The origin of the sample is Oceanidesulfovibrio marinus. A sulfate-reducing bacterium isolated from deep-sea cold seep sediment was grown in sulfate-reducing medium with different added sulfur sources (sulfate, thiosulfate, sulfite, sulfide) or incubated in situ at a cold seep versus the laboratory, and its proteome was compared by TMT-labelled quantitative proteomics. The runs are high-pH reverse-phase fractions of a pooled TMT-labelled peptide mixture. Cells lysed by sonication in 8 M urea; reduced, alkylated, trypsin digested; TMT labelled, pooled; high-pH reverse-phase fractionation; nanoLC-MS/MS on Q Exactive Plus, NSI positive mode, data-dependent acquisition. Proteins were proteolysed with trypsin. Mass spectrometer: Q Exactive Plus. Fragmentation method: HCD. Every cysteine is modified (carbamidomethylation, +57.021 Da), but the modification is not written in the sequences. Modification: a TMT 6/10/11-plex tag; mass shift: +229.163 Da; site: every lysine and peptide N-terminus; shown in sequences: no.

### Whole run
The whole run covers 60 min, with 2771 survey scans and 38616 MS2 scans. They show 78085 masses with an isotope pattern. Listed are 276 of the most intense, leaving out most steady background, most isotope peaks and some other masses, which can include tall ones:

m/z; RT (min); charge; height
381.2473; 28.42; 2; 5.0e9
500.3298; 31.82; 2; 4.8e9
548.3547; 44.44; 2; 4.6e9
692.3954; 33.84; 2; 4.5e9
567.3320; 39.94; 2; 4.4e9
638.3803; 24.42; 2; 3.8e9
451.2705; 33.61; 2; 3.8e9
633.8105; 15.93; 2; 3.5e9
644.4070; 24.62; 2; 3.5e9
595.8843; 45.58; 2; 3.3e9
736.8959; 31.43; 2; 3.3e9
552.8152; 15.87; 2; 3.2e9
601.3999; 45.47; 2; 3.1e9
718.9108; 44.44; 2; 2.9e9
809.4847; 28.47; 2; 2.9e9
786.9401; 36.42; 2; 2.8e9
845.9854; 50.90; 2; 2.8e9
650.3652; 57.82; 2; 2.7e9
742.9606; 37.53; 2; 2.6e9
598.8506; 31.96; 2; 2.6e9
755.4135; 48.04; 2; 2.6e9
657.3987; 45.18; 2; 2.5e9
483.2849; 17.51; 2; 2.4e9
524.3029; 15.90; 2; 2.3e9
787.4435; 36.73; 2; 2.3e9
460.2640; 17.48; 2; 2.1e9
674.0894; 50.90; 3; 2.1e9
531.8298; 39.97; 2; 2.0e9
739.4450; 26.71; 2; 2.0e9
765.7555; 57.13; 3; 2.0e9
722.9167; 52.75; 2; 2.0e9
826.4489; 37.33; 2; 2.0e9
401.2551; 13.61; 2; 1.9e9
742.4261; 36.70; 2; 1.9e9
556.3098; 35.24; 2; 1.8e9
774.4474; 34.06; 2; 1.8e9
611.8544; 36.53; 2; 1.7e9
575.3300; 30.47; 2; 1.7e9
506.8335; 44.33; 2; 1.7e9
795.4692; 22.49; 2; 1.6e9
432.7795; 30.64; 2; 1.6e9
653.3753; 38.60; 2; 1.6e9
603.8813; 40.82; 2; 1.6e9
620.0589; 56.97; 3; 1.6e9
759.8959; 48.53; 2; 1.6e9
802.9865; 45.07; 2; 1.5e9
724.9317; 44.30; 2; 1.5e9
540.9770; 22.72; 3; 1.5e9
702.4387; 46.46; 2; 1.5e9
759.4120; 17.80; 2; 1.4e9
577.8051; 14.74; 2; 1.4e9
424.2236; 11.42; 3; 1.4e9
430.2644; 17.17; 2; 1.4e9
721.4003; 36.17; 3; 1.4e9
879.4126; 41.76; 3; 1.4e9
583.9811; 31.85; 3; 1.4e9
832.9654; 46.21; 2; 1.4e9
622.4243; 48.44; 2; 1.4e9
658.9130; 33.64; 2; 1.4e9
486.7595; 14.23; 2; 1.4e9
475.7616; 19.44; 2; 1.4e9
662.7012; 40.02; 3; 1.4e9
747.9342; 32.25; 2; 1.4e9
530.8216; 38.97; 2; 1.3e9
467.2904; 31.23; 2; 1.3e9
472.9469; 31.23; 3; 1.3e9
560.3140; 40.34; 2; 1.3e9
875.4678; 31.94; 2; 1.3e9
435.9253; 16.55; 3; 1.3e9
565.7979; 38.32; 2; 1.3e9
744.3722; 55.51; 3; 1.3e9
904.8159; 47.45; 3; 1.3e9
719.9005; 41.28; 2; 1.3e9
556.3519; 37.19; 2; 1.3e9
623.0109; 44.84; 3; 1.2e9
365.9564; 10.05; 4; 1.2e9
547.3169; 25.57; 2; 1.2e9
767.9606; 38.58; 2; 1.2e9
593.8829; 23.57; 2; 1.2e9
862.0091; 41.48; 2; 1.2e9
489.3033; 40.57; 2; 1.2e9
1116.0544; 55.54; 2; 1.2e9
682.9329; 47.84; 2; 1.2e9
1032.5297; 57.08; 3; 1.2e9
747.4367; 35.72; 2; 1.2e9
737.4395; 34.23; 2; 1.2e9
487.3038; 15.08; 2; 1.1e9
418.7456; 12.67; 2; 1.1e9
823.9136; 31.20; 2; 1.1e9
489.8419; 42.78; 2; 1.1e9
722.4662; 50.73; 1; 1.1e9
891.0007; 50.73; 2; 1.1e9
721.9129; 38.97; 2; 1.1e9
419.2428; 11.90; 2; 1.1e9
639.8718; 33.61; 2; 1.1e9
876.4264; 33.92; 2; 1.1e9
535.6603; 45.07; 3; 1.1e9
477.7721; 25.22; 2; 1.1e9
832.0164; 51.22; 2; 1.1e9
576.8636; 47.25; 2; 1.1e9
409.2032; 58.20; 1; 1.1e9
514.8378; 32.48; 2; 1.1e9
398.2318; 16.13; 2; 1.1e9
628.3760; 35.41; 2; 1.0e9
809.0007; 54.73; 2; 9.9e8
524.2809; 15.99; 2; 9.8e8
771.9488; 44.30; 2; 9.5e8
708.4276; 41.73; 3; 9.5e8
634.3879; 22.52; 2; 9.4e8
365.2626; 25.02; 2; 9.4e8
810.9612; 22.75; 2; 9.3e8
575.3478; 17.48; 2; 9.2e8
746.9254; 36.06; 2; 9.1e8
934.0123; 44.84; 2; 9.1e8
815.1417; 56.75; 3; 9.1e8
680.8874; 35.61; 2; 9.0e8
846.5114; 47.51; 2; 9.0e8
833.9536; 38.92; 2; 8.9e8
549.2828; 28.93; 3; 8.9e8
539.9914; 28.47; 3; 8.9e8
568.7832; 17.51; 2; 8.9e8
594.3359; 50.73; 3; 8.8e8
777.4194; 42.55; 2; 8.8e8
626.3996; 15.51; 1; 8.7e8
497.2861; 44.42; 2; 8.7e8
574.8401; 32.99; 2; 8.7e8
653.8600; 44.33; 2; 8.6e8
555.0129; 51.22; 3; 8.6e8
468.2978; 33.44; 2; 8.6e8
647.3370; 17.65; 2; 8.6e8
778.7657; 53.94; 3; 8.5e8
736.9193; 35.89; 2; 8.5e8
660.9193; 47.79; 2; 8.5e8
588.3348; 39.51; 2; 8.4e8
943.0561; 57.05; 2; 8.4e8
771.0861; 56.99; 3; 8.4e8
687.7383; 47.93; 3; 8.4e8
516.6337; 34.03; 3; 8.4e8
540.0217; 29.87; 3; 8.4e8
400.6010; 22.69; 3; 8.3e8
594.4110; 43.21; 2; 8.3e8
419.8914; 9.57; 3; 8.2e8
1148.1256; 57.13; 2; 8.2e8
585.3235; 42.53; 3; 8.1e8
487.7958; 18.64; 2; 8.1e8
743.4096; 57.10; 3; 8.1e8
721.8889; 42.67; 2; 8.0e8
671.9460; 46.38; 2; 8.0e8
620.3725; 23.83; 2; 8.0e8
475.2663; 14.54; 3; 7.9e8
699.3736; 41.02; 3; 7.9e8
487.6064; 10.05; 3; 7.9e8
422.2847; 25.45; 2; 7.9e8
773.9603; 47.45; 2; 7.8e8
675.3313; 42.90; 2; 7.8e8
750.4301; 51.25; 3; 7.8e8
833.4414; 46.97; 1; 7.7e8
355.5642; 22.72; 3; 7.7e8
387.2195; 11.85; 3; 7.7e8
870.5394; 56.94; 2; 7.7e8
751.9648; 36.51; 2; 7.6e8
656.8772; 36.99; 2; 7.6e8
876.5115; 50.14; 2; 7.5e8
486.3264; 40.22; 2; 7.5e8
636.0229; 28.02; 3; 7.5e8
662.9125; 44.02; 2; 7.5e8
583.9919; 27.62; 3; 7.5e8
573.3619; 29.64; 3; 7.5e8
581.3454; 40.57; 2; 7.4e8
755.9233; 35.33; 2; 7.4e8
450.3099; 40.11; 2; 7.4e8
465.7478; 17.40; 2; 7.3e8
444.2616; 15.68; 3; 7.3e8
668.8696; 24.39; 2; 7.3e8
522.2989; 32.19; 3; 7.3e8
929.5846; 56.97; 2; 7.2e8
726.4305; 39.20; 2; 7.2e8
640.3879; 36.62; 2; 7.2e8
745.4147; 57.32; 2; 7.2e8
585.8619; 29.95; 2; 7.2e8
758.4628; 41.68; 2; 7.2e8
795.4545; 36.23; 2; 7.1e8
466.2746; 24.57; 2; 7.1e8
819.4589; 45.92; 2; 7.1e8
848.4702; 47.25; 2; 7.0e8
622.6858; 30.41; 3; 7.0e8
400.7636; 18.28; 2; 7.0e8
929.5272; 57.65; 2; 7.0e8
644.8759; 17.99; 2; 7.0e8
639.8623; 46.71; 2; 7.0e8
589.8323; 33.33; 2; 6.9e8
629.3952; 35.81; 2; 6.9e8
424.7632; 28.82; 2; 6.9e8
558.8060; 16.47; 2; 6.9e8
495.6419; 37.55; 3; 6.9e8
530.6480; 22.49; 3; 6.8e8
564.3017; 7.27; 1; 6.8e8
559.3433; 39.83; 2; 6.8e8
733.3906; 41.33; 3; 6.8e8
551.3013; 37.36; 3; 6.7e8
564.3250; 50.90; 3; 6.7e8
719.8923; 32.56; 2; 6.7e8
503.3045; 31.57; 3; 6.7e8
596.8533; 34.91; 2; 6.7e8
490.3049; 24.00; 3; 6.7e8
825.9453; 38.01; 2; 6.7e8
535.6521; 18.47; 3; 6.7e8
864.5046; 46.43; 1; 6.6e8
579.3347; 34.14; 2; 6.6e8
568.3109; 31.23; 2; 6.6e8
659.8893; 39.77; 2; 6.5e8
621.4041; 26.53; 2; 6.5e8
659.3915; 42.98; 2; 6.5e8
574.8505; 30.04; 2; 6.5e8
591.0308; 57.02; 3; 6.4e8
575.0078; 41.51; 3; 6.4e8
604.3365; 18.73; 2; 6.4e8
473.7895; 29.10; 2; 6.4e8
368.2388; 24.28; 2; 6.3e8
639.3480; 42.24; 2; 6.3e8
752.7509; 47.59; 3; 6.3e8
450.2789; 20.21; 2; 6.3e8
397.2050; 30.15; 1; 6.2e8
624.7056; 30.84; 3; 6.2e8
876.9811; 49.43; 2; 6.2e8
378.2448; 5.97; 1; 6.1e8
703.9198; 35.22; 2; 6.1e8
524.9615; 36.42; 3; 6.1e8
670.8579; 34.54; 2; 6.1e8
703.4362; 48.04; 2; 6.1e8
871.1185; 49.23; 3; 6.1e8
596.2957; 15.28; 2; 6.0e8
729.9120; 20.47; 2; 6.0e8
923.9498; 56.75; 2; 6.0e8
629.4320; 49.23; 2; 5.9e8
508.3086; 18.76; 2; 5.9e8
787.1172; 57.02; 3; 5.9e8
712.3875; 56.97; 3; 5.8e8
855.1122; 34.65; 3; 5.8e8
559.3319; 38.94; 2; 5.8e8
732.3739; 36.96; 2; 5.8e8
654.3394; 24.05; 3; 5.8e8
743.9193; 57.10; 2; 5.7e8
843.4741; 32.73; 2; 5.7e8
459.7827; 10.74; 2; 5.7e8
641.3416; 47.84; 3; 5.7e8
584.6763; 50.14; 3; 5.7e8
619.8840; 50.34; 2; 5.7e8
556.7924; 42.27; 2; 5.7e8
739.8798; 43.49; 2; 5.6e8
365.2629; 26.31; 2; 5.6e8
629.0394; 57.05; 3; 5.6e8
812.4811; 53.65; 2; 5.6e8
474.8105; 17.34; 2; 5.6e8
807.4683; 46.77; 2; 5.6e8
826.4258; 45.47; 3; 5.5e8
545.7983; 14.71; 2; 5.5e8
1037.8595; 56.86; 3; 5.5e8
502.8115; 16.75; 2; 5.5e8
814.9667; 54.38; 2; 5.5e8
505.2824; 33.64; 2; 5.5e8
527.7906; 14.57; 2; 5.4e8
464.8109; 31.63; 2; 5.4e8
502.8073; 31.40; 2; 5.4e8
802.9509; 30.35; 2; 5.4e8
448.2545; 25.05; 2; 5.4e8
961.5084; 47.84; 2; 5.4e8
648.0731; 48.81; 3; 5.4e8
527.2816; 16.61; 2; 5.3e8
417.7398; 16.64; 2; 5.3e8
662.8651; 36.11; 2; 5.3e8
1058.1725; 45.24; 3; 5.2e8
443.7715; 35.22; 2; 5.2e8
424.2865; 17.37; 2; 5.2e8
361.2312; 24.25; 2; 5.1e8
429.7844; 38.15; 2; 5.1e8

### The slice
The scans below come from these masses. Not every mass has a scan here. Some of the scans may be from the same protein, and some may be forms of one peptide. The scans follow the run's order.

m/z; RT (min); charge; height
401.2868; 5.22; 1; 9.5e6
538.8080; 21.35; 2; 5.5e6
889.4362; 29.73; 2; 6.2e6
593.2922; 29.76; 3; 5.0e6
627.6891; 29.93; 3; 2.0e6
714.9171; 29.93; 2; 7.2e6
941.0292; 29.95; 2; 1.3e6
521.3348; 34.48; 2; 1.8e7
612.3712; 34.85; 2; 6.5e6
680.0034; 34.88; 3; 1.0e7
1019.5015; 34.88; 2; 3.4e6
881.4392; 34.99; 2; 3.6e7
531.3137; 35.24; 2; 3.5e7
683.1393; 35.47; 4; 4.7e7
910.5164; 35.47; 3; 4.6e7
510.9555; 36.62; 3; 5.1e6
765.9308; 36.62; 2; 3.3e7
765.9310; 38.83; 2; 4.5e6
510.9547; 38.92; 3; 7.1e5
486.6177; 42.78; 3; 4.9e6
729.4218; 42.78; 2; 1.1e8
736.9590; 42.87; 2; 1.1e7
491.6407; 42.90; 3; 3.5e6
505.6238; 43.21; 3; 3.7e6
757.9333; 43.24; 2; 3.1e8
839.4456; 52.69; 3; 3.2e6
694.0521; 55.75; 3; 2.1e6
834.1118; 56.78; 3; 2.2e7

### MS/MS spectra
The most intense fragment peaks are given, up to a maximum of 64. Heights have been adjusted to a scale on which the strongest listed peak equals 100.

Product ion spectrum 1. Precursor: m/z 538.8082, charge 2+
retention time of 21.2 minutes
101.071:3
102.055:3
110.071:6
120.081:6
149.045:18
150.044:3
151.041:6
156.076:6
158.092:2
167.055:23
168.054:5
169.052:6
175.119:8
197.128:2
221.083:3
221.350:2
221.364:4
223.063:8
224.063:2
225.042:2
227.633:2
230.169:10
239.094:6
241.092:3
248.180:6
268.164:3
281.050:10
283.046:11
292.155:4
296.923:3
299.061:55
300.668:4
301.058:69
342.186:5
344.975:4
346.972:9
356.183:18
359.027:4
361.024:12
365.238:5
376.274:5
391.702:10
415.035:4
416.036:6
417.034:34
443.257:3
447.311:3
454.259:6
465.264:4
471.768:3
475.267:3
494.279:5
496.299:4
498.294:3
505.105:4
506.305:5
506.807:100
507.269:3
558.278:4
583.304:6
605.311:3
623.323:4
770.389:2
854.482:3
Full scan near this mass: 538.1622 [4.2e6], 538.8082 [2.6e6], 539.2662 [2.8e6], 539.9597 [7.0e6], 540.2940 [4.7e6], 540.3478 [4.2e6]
Matched peaks: -
Hits: unassigned

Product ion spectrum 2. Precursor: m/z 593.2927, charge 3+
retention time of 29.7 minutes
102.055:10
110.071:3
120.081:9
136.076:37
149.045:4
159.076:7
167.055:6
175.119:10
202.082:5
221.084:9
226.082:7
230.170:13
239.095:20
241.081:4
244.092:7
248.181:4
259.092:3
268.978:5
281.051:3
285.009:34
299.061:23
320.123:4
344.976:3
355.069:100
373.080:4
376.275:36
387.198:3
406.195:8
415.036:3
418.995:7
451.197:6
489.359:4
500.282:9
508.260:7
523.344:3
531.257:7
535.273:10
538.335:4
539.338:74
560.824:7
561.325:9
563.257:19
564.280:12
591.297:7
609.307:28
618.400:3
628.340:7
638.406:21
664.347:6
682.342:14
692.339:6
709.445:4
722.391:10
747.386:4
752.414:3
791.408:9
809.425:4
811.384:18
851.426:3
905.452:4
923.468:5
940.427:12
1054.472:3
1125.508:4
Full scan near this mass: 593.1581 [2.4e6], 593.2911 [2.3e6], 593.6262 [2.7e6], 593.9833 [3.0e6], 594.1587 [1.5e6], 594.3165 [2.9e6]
Matched peaks: 175.119: y1, 451.197: y3, 564.280: y4, 692.339: y5, 508.260: b2, 609.307: b3, 722.391: b4, 809.425: b5, 923.468: b6, 387.198: y3-CH4SO, 500.282: y4-CH4SO, 628.340: y5-CH4SO, 591.297: b3-H2O, 791.408: b5-H2O, 905.452: b6-H2O, 102.055: Imm-E, 136.076: Imm-Y, 230.170: whole tag
Hits:
1) DYTISNYQLM(+15.99)ER [99%]
From: Exopolyphosphatase (DQK91_06970, A0A6P1ZKI2)

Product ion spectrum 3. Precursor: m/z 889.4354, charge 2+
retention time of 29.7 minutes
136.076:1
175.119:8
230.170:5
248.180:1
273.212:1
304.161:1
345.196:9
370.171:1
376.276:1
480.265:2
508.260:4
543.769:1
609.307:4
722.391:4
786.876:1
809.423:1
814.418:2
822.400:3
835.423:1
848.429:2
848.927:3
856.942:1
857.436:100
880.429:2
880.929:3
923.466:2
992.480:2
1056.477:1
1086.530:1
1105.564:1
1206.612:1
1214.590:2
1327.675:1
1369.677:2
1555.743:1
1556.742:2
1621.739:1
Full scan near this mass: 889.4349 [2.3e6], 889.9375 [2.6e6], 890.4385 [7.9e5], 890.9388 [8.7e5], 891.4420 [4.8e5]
Same neutral mass as scan 2, in a different charge state and at about the same time. The peaks in common include scan 2's b2, b3, b4, b5, b6 and y1.
Matched peaks: 175.119: y1, 304.161: y2, 1056.477: y8, 345.196: b1, 508.260: b2, 609.307: b3, 722.391: b4, 809.423: b5, 923.466: b6, 1086.530: b7, 1214.590: b8, 1327.675: b9, 992.480: y8-CH4SO, 1105.564: y9-CH4SO, 1206.612: y10-CH4SO, 1369.677: y11-CH4SO, 480.265: a2, 857.436: prec-CH4SO++, 880.429: prec-H2O++, 880.929: prec-NH3++, 136.076: Imm-Y, 230.170: whole tag
Hits:
1) DYTISNYQLM(+15.99)ER [99%]
From: Exopolyphosphatase (DQK91_06970, A0A6P1ZKI2)

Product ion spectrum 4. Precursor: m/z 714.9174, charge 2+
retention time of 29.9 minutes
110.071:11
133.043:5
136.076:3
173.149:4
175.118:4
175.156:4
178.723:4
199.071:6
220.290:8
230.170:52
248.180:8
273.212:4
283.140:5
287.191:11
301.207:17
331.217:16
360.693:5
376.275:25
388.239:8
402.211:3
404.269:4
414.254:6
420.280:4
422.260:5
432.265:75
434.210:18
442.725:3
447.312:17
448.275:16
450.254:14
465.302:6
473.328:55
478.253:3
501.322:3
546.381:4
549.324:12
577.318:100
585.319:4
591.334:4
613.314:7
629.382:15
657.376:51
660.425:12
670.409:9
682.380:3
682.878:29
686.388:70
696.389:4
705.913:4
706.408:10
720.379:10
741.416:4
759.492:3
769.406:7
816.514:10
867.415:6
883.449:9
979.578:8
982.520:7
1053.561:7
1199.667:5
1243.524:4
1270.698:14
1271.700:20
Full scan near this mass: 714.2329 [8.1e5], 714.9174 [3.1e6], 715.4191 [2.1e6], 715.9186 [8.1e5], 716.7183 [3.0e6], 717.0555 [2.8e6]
Matched peaks: 376.275: y1, 447.312: y2, 546.381: y3, 660.425: y4, 759.492: y5, 816.514: y6, 979.578: y7, 287.191: b1, 450.254: b2, 613.314: b3, 769.406: b5, 883.449: b6, 982.520: b7, 1053.561: b8, 422.260: a2, 585.319: a3, 741.416: a5, 705.913: prec-H2O++, 706.408: prec-NH3++, 136.076: Imm-Y, 230.170: whole tag
Hits:
1) GYYGVNVAK [99%]
From: Chemotaxis protein CheV (E8L03_12295, A0ABX6NHC1)

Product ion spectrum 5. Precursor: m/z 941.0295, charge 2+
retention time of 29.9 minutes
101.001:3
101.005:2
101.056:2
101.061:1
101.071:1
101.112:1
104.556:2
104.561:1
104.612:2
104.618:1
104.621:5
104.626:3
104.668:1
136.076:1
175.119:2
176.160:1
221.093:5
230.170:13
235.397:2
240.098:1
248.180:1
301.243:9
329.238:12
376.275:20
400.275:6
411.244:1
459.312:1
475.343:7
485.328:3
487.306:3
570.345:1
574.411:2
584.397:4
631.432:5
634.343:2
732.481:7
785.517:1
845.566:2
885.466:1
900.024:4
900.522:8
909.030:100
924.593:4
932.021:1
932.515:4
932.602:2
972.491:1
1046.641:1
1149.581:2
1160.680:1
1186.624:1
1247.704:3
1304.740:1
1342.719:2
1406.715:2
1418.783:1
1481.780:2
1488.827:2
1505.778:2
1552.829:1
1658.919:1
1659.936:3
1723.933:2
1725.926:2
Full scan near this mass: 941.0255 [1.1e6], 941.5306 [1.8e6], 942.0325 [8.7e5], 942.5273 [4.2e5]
Matched peaks: 376.275: y1, 475.343: y2, 574.411: y3, 631.432: y4, 732.481: y5, 845.566: y6, 932.602: y7, 1046.641: y8, 1160.680: y9, 1247.704: y10, 1481.780: y12, 1552.829: y13, 329.238: b1, 400.275: b2, 487.306: b3, 634.343: b4, 1149.581: b9, 1406.715: b12, 1505.778: b13, 1488.827: y13-CH4SO, 570.345: b4-CH4SO, 885.466: b7-CH4SO, 972.491: b8-CH4SO, 1186.624: b10-CH4SO, 1342.719: b12-CH4SO, 301.243: a1, 459.312: a3, 909.030: prec-CH4SO++, 932.021: prec-H2O++, 932.515: prec-NH3++, 230.170: whole tag
Hits:
1) VASM(+15.99)SNNSITGVVK [99%]
From: Chemotaxis protein CheV (E8L03_12295, A0ABX6NHC1)

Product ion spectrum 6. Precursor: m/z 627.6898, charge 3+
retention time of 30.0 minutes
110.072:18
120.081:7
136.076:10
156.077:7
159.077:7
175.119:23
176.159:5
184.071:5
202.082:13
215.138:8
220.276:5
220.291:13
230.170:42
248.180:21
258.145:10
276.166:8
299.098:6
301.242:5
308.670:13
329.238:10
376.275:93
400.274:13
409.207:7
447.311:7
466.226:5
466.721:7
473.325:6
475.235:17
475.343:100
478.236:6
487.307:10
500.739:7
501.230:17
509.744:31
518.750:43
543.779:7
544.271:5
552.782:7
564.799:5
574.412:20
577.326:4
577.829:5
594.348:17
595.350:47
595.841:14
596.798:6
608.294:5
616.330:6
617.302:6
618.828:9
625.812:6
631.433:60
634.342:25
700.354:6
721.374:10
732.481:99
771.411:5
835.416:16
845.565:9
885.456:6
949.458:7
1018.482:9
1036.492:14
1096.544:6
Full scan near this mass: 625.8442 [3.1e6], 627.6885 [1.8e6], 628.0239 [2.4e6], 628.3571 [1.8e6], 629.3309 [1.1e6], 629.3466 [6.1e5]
The same neutral mass as scan 5, in a different charge state and at about the same time. The peaks in common include that scan's b3, b4, y1, y2, y3, y4, y5 and y6.
Matched peaks: 376.275: y1, 475.343: y2, 574.412: y3, 631.433: y4, 732.481: y5, 845.565: y6, 329.238: b1, 400.274: b2, 487.307: b3, 634.342: b4, 721.374: b5, 835.416: b6, 949.458: b7, 1036.492: b8, 616.330: b4-H2O, 885.456: b7-CH4SO, 1018.482: b8-H2O, 301.242: a1, 159.077: int. AS, 184.071: int. SN-H2O, 202.082: int. SN, 215.138: int. IT, 258.145: int. TGV, 230.170: whole tag
Hits:
1) VASM(+15.99)SNNSITGVVK [99%]
From: Chemotaxis protein CheV (E8L03_12295, A0ABX6NHC1)

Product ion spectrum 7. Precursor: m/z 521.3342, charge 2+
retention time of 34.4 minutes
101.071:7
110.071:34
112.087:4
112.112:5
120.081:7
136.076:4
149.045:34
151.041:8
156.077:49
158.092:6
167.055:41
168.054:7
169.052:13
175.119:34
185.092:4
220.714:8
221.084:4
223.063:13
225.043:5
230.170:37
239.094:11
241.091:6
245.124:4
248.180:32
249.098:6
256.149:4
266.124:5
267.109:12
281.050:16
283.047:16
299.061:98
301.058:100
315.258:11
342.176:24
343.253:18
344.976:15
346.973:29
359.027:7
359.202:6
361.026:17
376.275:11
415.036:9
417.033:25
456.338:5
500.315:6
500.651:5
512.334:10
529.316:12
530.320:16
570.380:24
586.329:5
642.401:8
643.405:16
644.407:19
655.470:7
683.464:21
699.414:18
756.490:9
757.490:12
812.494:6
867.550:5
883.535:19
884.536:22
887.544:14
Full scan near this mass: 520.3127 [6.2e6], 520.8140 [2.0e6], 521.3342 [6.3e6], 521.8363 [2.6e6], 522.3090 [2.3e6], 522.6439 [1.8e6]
Matched peaks: 175.119: y1, 359.202: y3, 586.329: y5, 699.414: y6, 343.253: b1, 456.338: b2, 570.380: b3, 683.464: b4, 867.550: b6, 158.092: y1-NH3, 245.124: y2-NH3, 342.176: y3-NH3, 315.258: a1, 655.470: a4, 112.087: Imm-R-NH3, 230.170: whole tag
Hits:
1) IINIPSR [98%]
From: C4-dicarboxylate ABC transporter permease (DQK91_02535, A0A6P1ZQS1)

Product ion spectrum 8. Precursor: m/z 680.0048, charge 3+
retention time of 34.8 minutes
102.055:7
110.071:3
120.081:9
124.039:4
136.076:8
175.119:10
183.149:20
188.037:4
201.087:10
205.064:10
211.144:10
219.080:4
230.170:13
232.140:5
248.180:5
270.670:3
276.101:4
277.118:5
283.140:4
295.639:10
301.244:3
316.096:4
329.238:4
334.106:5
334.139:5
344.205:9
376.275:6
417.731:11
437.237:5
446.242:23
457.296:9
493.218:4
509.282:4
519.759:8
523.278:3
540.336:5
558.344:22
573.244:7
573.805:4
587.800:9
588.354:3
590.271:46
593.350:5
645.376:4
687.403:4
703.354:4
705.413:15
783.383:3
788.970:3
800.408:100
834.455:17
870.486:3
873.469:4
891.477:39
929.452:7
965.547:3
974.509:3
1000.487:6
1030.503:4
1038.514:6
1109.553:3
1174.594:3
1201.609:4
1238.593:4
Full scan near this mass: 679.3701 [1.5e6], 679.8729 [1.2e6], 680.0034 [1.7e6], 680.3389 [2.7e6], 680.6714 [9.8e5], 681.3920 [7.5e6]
Matched peaks: 175.119: y1, 493.218: y4, 590.271: y5, 295.639: y5++, 703.354: y6, 800.408: y7, 929.452: y8, 1000.487: y9, 457.296: b2, 558.344: b3, 705.413: b4, 834.455: b5, 891.477: b6, 1038.514: b7, 1109.553: b8, 1238.593: b9, 573.244: y5-NH3, 783.383: y7-NH3, 540.336: b3-H2O, 687.403: b4-H2O, 873.469: b6-H2O, 974.509: b7-CH4SO, 1174.594: b9-CH4SO, 183.149: int. PL-CO, 201.087: int. AE, 205.064: int. GM(+15.99), 211.144: int. PL, 219.080: int. M(+15.99)A, 276.101: int. GM(+15.99)A, 277.118: int. FE, 316.096: int. EGM(+15.99)-H2O, 334.106: int. EGM(+15.99), 334.139: int. FEG, 437.237: int. EPLP, 102.055: Imm-E, 120.081: Imm-F, 230.170: whole tag
Hits:
1) NITFEGM(+15.99)AEPLPSCAR [99%]
From: Exopolyphosphatase (DQK91_06970, A0A6P1ZKI2)

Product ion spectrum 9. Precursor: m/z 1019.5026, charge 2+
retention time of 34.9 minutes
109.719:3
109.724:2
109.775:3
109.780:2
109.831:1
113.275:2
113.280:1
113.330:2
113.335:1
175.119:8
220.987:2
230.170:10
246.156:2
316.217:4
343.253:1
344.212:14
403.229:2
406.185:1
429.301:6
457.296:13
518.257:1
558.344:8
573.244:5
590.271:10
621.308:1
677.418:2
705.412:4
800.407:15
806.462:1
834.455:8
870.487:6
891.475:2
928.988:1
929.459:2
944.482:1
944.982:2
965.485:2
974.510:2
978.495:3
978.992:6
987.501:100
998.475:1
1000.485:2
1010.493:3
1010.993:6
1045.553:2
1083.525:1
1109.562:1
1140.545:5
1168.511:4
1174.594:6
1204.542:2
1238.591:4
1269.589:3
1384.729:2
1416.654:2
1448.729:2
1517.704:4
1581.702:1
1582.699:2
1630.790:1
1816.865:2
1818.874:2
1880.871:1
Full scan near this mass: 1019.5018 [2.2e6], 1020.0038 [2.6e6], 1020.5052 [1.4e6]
The same neutral mass as scan 8, at another charge and at about the same time. Shared peaks include that scan's b4, b5, b6, b9, y1, y5, y7 and y9.
Matched peaks: 175.119: y1, 246.156: y2, 406.185: y3, 590.271: y5, 800.407: y7, 1000.485: y9, 1204.542: y11, 1581.702: y14, 344.212: b1, 457.296: b2, 558.344: b3, 705.412: b4, 834.455: b5, 891.475: b6, 1238.591: b9, 1448.729: b11, 573.244: y5-NH3, 1083.525: y10-CH4SO, 1140.545: y11-CH4SO, 1269.589: y12-CH4SO, 1416.654: y13-CH4SO, 1517.704: y14-CH4SO, 1630.790: y15-CH4SO, 974.510: b7-CH4SO, 1045.553: b8-CH4SO, 1174.594: b9-CH4SO, 1384.729: b11-CH4SO, 316.217: a1, 429.301: a2, 677.418: a4, 806.462: a5, 987.501: prec-CH4SO++, 1010.493: prec-H2O++, 1010.993: prec-NH3++, 230.170: whole tag, 1582.699: y14 M+1
Hits:
1) NITFEGM(+15.99)AEPLPSCAR [99%]
From: Exopolyphosphatase (DQK91_06970, A0A6P1ZKI2)

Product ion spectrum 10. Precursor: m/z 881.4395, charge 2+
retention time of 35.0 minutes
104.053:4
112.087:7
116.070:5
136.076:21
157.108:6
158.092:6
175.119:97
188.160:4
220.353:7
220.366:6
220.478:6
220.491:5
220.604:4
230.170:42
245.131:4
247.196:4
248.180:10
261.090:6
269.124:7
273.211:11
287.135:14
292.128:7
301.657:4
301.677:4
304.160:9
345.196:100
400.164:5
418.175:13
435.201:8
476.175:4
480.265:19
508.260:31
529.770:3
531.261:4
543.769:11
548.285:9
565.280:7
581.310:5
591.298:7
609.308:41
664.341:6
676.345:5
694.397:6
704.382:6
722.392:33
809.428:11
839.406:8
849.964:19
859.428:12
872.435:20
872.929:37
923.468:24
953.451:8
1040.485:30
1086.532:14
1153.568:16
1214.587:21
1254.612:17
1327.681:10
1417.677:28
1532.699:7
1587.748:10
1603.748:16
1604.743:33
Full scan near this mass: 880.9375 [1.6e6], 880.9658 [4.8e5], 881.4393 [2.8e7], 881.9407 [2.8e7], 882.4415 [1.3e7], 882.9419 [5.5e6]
Against scan 3, the neutral mass is about 15.99 Da lighter. Shared peaks include scan 3's b4, b5, b6, b7, b8, b9, y1 and y2. Moved by the same mass: that scan's y8 to 1040.485.
Matched peaks: 175.119: y1, 304.160: y2, 435.201: y3, 548.285: y4, 676.345: y5, 839.406: y6, 953.451: y7, 1040.485: y8, 1153.568: y9, 1254.612: y10, 1417.677: y11, 345.196: b1, 508.260: b2, 609.308: b3, 722.392: b4, 809.428: b5, 923.468: b6, 1086.532: b7, 1214.587: b8, 1327.681: b9, 1587.748: b11, 157.108: y1-H2O, 158.092: y1-NH3, 287.135: y2-NH3, 418.175: y3-NH3, 531.261: y4-NH3, 591.298: b3-H2O, 704.382: b4-H2O, 480.265: a2, 581.310: a3, 694.397: a4, 872.435: prec-H2O++, 872.929: prec-NH3++, 245.131: int. LM, 261.090: int. ME, 292.128: int. YQ, 104.053: Imm-M, 112.087: Imm-R-NH3, 136.076: Imm-Y, 230.170: whole tag
Hits:
1) DYTISNYQLMER [99%]
From: Exopolyphosphatase (DQK91_06970, A0A6P1ZKI2)

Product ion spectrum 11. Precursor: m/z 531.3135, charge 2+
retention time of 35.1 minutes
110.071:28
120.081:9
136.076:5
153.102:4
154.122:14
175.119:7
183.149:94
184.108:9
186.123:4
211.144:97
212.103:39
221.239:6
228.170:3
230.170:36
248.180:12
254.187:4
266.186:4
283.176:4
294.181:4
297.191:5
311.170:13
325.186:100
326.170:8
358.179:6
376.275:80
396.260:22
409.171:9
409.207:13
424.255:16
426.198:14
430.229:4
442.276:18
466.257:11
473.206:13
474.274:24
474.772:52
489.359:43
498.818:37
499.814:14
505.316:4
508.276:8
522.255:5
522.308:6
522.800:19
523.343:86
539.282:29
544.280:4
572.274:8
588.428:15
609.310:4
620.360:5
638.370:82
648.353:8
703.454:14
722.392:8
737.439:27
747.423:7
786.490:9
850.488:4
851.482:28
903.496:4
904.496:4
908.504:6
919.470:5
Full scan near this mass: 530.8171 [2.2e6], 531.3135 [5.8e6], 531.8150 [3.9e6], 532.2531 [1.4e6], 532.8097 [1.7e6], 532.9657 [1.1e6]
Matched peaks: -
Hits: none found

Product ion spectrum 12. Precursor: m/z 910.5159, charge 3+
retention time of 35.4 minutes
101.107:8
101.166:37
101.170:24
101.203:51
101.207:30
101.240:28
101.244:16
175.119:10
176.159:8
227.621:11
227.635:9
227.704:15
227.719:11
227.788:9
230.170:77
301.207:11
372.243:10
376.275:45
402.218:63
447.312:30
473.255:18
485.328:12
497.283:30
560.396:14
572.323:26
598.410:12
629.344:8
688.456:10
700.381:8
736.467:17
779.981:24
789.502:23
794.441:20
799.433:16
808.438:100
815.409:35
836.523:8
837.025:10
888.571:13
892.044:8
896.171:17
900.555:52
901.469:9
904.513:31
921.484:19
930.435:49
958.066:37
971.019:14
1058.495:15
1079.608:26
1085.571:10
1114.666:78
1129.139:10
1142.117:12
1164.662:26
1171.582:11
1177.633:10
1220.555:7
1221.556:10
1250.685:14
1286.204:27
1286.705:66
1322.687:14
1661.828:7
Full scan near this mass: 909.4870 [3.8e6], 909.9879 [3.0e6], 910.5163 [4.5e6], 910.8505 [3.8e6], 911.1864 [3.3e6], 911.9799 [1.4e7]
Matched peaks: 376.275: y1, 447.312: y2, 560.396: y3, 688.456: y4, 789.502: y5, 888.571: y6, 1114.666: y8, 736.467: y9++, 779.981: y10++, 836.523: y11++, 900.555: y12++, 958.066: y13++, 1079.608: y16++, 1129.139: y17++, 1164.662: y18++, 402.218: b2, 473.255: b3, 572.323: b4, 629.344: b5, 700.381: b6, 815.409: b7, 930.435: b8, 1058.495: b9, 1171.582: b10, 808.438: b12++, 921.484: b14++, 971.019: b15++, 1085.571: b17++, 1142.117: b18++, 1177.633: b19++, 892.044: y12-NH3++, 799.433: b12-H2O++, 904.513: prec-H2O+++, 230.170: whole tag, 837.025: y11++ M+1
Hits:
1) GDAVGADDQISKPEVTQLAK [99%]
From: Chemotaxis protein CheV (E8L03_12295, A0ABX6NHC1)

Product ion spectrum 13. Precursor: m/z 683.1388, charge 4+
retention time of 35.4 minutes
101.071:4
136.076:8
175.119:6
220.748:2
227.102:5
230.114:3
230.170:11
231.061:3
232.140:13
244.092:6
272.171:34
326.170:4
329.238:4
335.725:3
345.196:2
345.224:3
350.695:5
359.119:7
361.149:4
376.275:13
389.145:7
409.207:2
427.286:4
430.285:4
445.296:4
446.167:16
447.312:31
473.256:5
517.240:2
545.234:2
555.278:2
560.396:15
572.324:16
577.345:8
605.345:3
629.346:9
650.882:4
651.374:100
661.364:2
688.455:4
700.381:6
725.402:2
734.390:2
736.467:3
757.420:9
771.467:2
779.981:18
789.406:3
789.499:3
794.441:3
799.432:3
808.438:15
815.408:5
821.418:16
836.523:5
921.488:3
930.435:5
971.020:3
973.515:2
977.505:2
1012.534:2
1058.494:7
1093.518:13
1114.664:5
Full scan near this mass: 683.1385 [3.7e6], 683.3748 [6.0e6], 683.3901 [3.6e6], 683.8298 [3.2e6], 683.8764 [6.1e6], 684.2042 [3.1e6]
The same neutral mass as scan 12, in a different charge state and at about the same time. Shared peaks include that scan's y2, y3, y4, y5, y8, y9++, y10++ and y11++.
Matched peaks: 376.275: y1, 447.312: y2, 560.396: y3, 688.455: y4, 789.499: y5, 1114.664: y8, 736.467: y9++, 779.981: y10++, 836.523: y11++, 473.256: b3, 572.324: b4, 629.346: b5, 700.381: b6, 815.408: b7, 930.435: b8, 1058.494: b9, 808.438: b12++, 921.488: b14++, 971.020: b15++, 430.285: y2-NH3, 771.467: y10-NH3++, 799.432: b12-H2O++, 1012.534: b16-H2O++, 244.092: int. GAD, 326.170: int. PEV, 359.119: int. DDQ, 555.278: int. PEVTQ, 101.071: Imm-Q, 230.170: whole tag
Hits:
1) GDAVGADDQISKPEVTQLAK [99%]
From: Chemotaxis protein CheV (E8L03_12295, A0ABX6NHC1)

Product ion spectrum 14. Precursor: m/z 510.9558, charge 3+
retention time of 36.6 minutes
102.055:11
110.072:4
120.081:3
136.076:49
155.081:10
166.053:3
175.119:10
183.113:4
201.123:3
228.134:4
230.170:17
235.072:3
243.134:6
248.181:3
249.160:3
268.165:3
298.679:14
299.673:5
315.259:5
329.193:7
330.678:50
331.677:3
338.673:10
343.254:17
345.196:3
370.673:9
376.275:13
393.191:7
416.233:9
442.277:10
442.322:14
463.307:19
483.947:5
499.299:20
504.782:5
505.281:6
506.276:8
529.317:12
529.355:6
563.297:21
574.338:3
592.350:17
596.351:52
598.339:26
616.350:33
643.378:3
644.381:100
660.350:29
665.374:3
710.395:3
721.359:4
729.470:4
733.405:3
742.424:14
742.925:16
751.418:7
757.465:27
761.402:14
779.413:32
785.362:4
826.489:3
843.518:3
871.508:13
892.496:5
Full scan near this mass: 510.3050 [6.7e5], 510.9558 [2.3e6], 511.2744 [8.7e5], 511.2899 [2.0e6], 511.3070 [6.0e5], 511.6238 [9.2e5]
Matched peaks: 175.119: y1, 393.191: y3, 506.276: y4, 563.297: y5, 660.350: y6, 330.678: y6++, 343.254: b1, 442.322: b2, 529.355: b3, 644.381: b4, 757.465: b5, 871.508: b6, 329.193: y3-CH4SO, 442.277: y4-CH4SO, 499.299: y5-CH4SO, 596.351: y6-CH4SO, 298.679: y6-CH4SO++, 710.395: y7-CH4SO, 315.259: a1, 729.470: a5, 843.518: a6, 505.281: prec-NH3+++, 268.165: int. PGL, 230.170: whole tag
Hits:
1) IVSDLNPGLAM(+15.99)R [99%]
From: Chemotaxis protein CheV (E8L03_12295, A0ABX6NHC1)

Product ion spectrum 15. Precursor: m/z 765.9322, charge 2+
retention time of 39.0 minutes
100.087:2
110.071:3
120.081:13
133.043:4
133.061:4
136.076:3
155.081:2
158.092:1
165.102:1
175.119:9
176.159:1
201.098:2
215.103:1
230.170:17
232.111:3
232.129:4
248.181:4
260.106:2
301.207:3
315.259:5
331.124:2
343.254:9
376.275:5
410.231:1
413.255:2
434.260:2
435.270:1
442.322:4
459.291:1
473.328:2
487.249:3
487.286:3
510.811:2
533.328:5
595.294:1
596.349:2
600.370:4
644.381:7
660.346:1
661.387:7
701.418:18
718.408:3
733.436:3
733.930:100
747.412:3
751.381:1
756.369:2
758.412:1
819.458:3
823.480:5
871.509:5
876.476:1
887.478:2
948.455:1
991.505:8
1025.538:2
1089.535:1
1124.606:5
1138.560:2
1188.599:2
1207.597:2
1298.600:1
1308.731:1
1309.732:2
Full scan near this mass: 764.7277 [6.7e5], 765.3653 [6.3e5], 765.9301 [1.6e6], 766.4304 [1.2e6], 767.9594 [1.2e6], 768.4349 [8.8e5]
The same neutral mass as scan 14, at another charge, but 2 min later. Shared peaks include scan 14's b1, b2, b4, b6, y1 and y6.
Matched peaks: 175.119: y1, 660.346: y6, 887.478: y8, 1089.535: y10, 1188.599: y11, 343.254: b1, 442.322: b2, 644.381: b4, 871.509: b6, 158.092: y1-NH3, 596.349: y6-CH4SO, 823.480: y8-CH4SO, 1025.538: y10-CH4SO, 1124.606: y11-CH4SO, 315.259: a1, 733.930: prec-CH4SO++, 230.170: whole tag
Hits:
1) IVSDLNPGLAM(+15.99)R [90%]
From: Chemotaxis protein CheV (E8L03_12295, A0ABX6NHC1)

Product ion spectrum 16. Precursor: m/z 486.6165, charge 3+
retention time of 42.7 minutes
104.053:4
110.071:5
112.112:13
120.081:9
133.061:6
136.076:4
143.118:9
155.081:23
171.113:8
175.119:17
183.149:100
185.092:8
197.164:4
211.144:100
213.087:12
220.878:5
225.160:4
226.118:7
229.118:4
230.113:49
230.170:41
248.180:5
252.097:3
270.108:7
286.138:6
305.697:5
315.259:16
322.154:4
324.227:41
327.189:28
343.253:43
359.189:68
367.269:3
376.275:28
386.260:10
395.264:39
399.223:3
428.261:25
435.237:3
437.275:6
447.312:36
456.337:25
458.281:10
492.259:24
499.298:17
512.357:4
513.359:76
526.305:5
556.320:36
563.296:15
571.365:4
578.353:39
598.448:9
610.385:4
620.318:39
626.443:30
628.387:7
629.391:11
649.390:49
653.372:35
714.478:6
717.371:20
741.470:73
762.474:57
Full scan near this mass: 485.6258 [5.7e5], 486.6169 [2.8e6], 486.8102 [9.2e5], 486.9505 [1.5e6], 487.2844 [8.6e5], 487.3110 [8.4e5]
Matched peaks: 175.119: y1, 322.154: y2, 435.237: y3, 492.259: y4, 563.296: y5, 620.318: y6, 717.371: y7, 359.189: y7++, 343.253: b1, 456.337: b2, 513.359: b3, 626.443: b4, 741.470: b5, 428.261: y4-CH4SO, 499.298: y5-CH4SO, 556.320: y6-CH4SO, 653.372: y7-CH4SO, 327.189: y7-CH4SO++, 315.259: a1, 598.448: a4, 226.118: int. PGA, 270.108: int. DPG, 286.138: int. GID, 399.223: int. IGID, 104.053: Imm-M, 230.170: whole tag
Hits:
1) IIGIDPGAGLM(+15.99)R [99%]
From: Glycine betaine ABC transporter substrate-binding protein (E8L03_01720, A0ABX6NBV0)

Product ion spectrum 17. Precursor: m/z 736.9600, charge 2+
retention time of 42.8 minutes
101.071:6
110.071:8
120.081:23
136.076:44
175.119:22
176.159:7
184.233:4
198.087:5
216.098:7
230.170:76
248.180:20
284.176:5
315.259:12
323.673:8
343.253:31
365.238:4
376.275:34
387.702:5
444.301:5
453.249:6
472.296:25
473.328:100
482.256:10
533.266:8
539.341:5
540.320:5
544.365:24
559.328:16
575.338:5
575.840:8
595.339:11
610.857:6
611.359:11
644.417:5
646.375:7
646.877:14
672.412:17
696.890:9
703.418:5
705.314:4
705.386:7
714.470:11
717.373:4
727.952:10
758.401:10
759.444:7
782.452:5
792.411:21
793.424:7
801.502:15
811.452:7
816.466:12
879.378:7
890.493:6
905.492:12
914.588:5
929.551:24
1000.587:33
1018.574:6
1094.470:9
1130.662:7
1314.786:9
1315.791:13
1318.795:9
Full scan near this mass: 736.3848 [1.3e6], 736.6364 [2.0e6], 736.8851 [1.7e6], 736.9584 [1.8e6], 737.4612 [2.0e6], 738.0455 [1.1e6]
Matched peaks: 376.275: y1, 473.328: y2, 544.365: y3, 714.470: y5, 801.502: y6, 914.588: y7, 1130.662: y9, 343.253: b1, 472.296: b2, 559.328: b3, 672.412: b4, 759.444: b5, 816.466: b6, 929.551: b7, 1000.587: b8, 315.259: a1, 444.301: a2, 644.417: a4, 727.952: prec-H2O++, 230.170: whole tag
Hits:
1) LESLSGLAPK [99%]
From: Tetratricopeptide repeat protein (E8L03_18335, A0ABX6NJD2)
Apparently also in the isolation window: ADFTQILVNTSSGDTQER [z=3] - 175.119: y1, 533.266: y4, 705.314: y6, 792.411: b5, 879.378: y8, 905.492: b6, 1018.574: b7, 1094.470: y10

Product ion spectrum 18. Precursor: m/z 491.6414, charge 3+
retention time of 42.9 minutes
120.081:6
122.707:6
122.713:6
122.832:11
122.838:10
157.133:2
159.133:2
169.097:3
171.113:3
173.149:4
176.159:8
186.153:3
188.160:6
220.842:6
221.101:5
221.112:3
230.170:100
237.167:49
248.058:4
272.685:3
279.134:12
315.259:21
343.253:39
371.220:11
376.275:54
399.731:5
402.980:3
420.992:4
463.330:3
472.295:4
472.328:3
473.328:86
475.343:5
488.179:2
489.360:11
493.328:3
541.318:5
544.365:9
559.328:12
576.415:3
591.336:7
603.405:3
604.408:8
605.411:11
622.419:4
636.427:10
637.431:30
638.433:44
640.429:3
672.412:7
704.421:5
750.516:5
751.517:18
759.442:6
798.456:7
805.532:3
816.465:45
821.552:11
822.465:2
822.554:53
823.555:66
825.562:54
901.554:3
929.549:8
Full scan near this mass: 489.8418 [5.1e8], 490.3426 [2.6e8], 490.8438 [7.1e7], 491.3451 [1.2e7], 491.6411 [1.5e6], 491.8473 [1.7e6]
Same neutral mass as scan 17, at another charge and at about the same time. Shared peaks include scan 17's b3, b4, b5, b6, b7, y1, y2 and y3.
Matched peaks: 376.275: y1, 473.328: y2, 237.167: y2++, 544.365: y3, 272.685: y3++, 343.253: b1, 472.295: b2, 559.328: b3, 672.412: b4, 759.442: b5, 816.465: b6, 929.549: b7, 541.318: b3-H2O, 798.456: b6-H2O, 315.259: a1, 901.554: a7, 230.170: whole tag
Hits:
1) LESLSGLAPK [99%]
From: Tetratricopeptide repeat protein (E8L03_18335, A0ABX6NJD2)

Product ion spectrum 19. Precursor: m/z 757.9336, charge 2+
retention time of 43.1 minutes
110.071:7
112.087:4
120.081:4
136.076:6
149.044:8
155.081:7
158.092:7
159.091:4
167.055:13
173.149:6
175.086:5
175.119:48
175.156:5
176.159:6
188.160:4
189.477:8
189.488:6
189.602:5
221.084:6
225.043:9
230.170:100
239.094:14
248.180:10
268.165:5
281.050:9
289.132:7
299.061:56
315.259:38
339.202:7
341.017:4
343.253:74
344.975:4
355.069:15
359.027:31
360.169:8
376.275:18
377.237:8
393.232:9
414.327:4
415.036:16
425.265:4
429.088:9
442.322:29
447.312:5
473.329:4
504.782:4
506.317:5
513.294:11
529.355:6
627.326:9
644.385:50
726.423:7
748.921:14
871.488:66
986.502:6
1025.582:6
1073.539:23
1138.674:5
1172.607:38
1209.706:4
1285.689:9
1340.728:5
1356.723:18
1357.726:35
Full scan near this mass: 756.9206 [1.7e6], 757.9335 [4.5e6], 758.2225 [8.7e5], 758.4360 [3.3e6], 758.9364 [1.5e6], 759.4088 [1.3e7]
Against scan 14, the neutral mass is about 15.99 Da lighter. Recurring here: that scan's b1, b2, b3, b4 and y1.
Matched peaks: 175.119: y1, 871.488: y8, 986.502: y9, 1073.539: y10, 1172.607: y11, 343.253: b1, 442.322: b2, 529.355: b3, 644.385: b4, 1025.582: b8, 1138.674: b9, 1209.706: b10, 1340.728: b11, 158.092: y1-NH3, 289.132: y2-NH3, 360.169: y3-NH3, 627.326: y6-NH3, 315.259: a1, 414.327: a2, 748.921: prec-H2O++, 155.081: int. PG, 268.165: int. PGL, 339.202: int. PGLA, 112.087: Imm-R-NH3, 230.170: whole tag
Hits:
1) IVSDLNPGLAMR [99%]
From: Chemotaxis protein CheV (E8L03_12295, A0ABX6NHC1)

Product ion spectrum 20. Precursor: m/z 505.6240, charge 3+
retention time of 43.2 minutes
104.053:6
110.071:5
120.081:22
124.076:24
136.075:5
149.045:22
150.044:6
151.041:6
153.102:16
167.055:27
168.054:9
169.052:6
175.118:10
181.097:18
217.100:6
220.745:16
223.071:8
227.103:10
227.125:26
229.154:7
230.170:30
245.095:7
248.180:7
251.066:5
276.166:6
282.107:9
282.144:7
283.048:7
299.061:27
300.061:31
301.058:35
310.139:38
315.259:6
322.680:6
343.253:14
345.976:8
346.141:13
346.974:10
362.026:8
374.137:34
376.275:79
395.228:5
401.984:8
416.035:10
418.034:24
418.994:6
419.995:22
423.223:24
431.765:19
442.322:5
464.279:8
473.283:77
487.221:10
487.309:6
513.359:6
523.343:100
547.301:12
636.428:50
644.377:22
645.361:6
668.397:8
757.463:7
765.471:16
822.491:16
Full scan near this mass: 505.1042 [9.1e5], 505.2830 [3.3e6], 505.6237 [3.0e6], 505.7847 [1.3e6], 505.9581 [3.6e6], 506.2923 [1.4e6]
The same neutral mass as scan 19, at another charge and at about the same time. The peaks in common include scan 19's b1, b2, b4 and y1.
Matched peaks: 175.118: y1, 547.301: y5, 322.680: y6++, 343.253: b1, 442.322: b2, 644.377: b4, 757.463: b5, 315.259: a1, 104.053: Imm-M, 230.170: whole tag
Hits:
1) IVSDLNPGLAMR [90%]
From: Chemotaxis protein CheV (E8L03_12295, A0ABX6NHC1)

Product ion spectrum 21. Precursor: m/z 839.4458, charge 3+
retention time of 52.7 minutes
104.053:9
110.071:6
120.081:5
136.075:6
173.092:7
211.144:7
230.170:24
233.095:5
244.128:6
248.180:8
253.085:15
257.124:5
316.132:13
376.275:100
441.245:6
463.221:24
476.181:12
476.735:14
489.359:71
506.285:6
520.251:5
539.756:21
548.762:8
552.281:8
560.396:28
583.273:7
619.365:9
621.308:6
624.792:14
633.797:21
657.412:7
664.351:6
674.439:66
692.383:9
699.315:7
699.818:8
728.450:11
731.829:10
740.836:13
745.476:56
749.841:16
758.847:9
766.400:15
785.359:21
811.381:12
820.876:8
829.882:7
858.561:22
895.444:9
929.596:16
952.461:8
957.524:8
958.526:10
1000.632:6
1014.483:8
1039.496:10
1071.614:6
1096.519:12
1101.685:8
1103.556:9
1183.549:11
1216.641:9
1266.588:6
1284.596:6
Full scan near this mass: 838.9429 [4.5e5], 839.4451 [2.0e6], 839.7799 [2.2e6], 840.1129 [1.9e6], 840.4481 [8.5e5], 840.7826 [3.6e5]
Matched peaks: 376.275: y1, 489.359: y2, 560.396: y3, 674.439: y4, 745.476: y5, 858.561: y6, 929.596: y7, 1000.632: y8, 1101.685: y9, 506.285: b2, 619.365: b3, 766.400: b4, 895.444: b5, 952.461: b6, 1039.496: b7, 1096.519: b8, 1183.549: b9, 1284.596: b10, 657.412: y4-NH3, 728.450: y5-NH3, 1266.588: b10-H2O, 173.092: int. TA, 233.095: int. TM, 244.128: int. TAA, 257.124: int. ANA, 104.053: Imm-M, 120.081: Imm-F, 230.170: whole tag
Hits:
1) FELM(+15.99)EGSGSTMTAALANAIK [99%]
From: Glycine betaine ABC transporter substrate-binding protein (E8L03_01720, A0ABX6NBV0)

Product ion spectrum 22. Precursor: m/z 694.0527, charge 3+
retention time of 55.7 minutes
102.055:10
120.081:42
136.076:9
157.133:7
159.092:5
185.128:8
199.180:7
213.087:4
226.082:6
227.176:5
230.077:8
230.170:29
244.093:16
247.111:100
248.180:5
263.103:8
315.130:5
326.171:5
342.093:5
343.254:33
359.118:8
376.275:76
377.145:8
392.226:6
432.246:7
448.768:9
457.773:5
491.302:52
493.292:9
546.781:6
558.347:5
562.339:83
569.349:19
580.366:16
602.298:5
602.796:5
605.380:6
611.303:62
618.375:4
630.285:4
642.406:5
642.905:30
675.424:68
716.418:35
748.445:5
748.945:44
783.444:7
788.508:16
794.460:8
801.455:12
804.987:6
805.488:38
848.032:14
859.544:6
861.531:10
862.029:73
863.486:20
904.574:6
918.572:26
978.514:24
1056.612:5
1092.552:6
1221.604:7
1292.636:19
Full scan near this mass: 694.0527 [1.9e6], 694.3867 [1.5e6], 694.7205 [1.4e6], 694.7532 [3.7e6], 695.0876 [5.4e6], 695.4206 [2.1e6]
Matched peaks: 376.275: y1, 491.302: y2, 562.339: y3, 675.424: y4, 788.508: y5, 859.544: y6, 343.254: b1, 569.349: b3, 716.418: b4, 863.486: b5, 978.514: b6, 1092.552: b7, 1221.604: b8, 1292.636: b9, 157.133: int. AI-CO, 185.128: int. AI, 199.180: int. IL-CO, 226.082: int. NE-H2O, 227.176: int. IL, 230.077: int. DN, 244.093: int. NE, 263.103: int. FD, 315.130: int. NEA, 359.118: int. DNE, 377.145: int. FDN, 102.055: Imm-E, 120.081: Imm-F, 230.170: whole tag
Hits:
1) IPEFFDNEAILADK [99%]
From: Tetratricopeptide repeat protein (E8L03_18335, A0ABX6NJD2)

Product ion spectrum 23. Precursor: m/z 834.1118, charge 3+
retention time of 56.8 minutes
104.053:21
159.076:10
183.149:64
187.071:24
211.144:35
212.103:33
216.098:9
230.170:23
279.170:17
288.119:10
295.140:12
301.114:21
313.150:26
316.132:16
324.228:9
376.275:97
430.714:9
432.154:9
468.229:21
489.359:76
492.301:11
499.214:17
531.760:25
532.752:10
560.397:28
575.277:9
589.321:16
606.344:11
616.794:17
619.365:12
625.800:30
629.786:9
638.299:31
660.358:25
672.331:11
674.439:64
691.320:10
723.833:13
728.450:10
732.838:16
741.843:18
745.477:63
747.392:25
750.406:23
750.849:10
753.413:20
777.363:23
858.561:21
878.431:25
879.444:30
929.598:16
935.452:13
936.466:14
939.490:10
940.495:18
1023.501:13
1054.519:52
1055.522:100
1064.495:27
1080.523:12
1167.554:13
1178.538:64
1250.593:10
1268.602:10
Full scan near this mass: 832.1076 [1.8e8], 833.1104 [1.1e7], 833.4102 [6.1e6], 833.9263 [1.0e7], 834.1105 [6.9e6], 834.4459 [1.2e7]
Relative to scan 21, the neutral mass is about 16.00 Da lighter. Shared peaks include scan 21's b3, y1, y2, y3, y4, y5, y6 and y7. Moved by the same mass: scan 21's b4 to 750.406, b5 to 879.444, b6 to 936.466, b7 to 1023.501, b8 to 1080.523.
Matched peaks: 376.275: y1, 489.359: y2, 560.397: y3, 674.439: y4, 745.477: y5, 858.561: y6, 929.598: y7, 619.365: b3, 750.406: b4, 879.444: b5, 936.466: b6, 1023.501: b7, 1080.523: b8, 1167.554: b9, 1268.602: b10, 728.450: y5-NH3, 1250.593: b10-H2O, 104.053: Imm-M, 230.170: whole tag
Hits:
1) FELMEGSGSTMTAALANAIK [99%]
From: Glycine betaine ABC transporter substrate-binding protein (E8L03_01720, A0ABX6NBV0)

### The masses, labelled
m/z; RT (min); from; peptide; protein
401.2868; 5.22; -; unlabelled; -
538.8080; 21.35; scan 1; unlabelled; -
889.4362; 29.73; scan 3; DYTISNYQLM(+15.99)ER; Exopolyphosphatase (A0A6P1ZKI2)
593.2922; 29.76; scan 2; DYTISNYQLM(+15.99)ER; Exopolyphosphatase (A0A6P1ZKI2)
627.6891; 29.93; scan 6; VASM(+15.99)SNNSITGVVK; Chemotaxis protein CheV (A0ABX6NHC1)
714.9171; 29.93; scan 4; GYYGVNVAK; Chemotaxis protein CheV (A0ABX6NHC1)
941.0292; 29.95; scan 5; VASM(+15.99)SNNSITGVVK; Chemotaxis protein CheV (A0ABX6NHC1)
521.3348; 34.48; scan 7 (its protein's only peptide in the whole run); IINIPSR; C4-dicarboxylate ABC transporter permease (A0A6P1ZQS1) (rests on one peptide)
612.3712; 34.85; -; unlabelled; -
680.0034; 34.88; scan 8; NITFEGM(+15.99)AEPLPSCAR; Exopolyphosphatase (A0A6P1ZKI2)
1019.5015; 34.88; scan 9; NITFEGM(+15.99)AEPLPSCAR; Exopolyphosphatase (A0A6P1ZKI2)
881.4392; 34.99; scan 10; DYTISNYQLMER; Exopolyphosphatase (A0A6P1ZKI2)
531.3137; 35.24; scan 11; unlabelled; -
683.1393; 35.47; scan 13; GDAVGADDQISKPEVTQLAK; Chemotaxis protein CheV (A0ABX6NHC1)
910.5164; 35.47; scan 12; GDAVGADDQISKPEVTQLAK; Chemotaxis protein CheV (A0ABX6NHC1)
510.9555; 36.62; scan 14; IVSDLNPGLAM(+15.99)R; Chemotaxis protein CheV (A0ABX6NHC1)
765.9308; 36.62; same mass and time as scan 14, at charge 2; IVSDLNPGLAM(+15.99)R; Chemotaxis protein CheV (A0ABX6NHC1)
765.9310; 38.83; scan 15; IVSDLNPGLAM(+15.99)R; Chemotaxis protein CheV (A0ABX6NHC1)
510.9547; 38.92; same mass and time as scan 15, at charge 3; IVSDLNPGLAM(+15.99)R; Chemotaxis protein CheV (A0ABX6NHC1)
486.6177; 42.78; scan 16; IIGIDPGAGLM(+15.99)R; Glycine betaine ABC transporter substrate-binding protein (A0ABX6NBV0)
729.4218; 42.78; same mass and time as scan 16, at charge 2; IIGIDPGAGLM(+15.99)R; Glycine betaine ABC transporter substrate-binding protein (A0ABX6NBV0)
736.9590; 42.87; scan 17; LESLSGLAPK; Tetratricopeptide repeat protein (A0ABX6NJD2)
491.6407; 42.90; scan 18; LESLSGLAPK; Tetratricopeptide repeat protein (A0ABX6NJD2)
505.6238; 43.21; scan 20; IVSDLNPGLAMR; Chemotaxis protein CheV (A0ABX6NHC1)
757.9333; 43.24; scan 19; IVSDLNPGLAMR; Chemotaxis protein CheV (A0ABX6NHC1)
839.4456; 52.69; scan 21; FELM(+15.99)EGSGSTMTAALANAIK; Glycine betaine ABC transporter substrate-binding protein (A0ABX6NBV0)
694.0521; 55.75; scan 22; IPEFFDNEAILADK; Tetratricopeptide repeat protein (A0ABX6NJD2)
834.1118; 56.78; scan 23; FELMEGSGSTMTAALANAIK; Glycine betaine ABC transporter substrate-binding protein (A0ABX6NBV0)

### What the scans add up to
- Scans 2, 3, 8, 9 and 10: 2 peptides of Exopolyphosphatase (DQK91_06970, A0A6P1ZKI2). These scans cover residues 74-89 and 149-160 of its 306 residues.
- Scans 4, 5, 6, 12, 13, 14, 15, 19 and 20: 4 peptides of Chemotaxis protein CheV (E8L03_12295, A0ABX6NHC1). These scans cover residues 36-44, 132-145, 159-170 and 287-306 of its 321 residues.
- Scans 16, 21 and 23: 2 peptides of Glycine betaine ABC transporter substrate-binding protein (E8L03_01720, A0ABX6NBV0). These scans cover residues 139-150 and 164-183 of its 286 residues.
- Scans 17, 18 and 22: 2 peptides of Tetratricopeptide repeat protein (E8L03_18335, A0ABX6NJD2). These scans cover residues 162-171 and 580-593 of its 707 residues.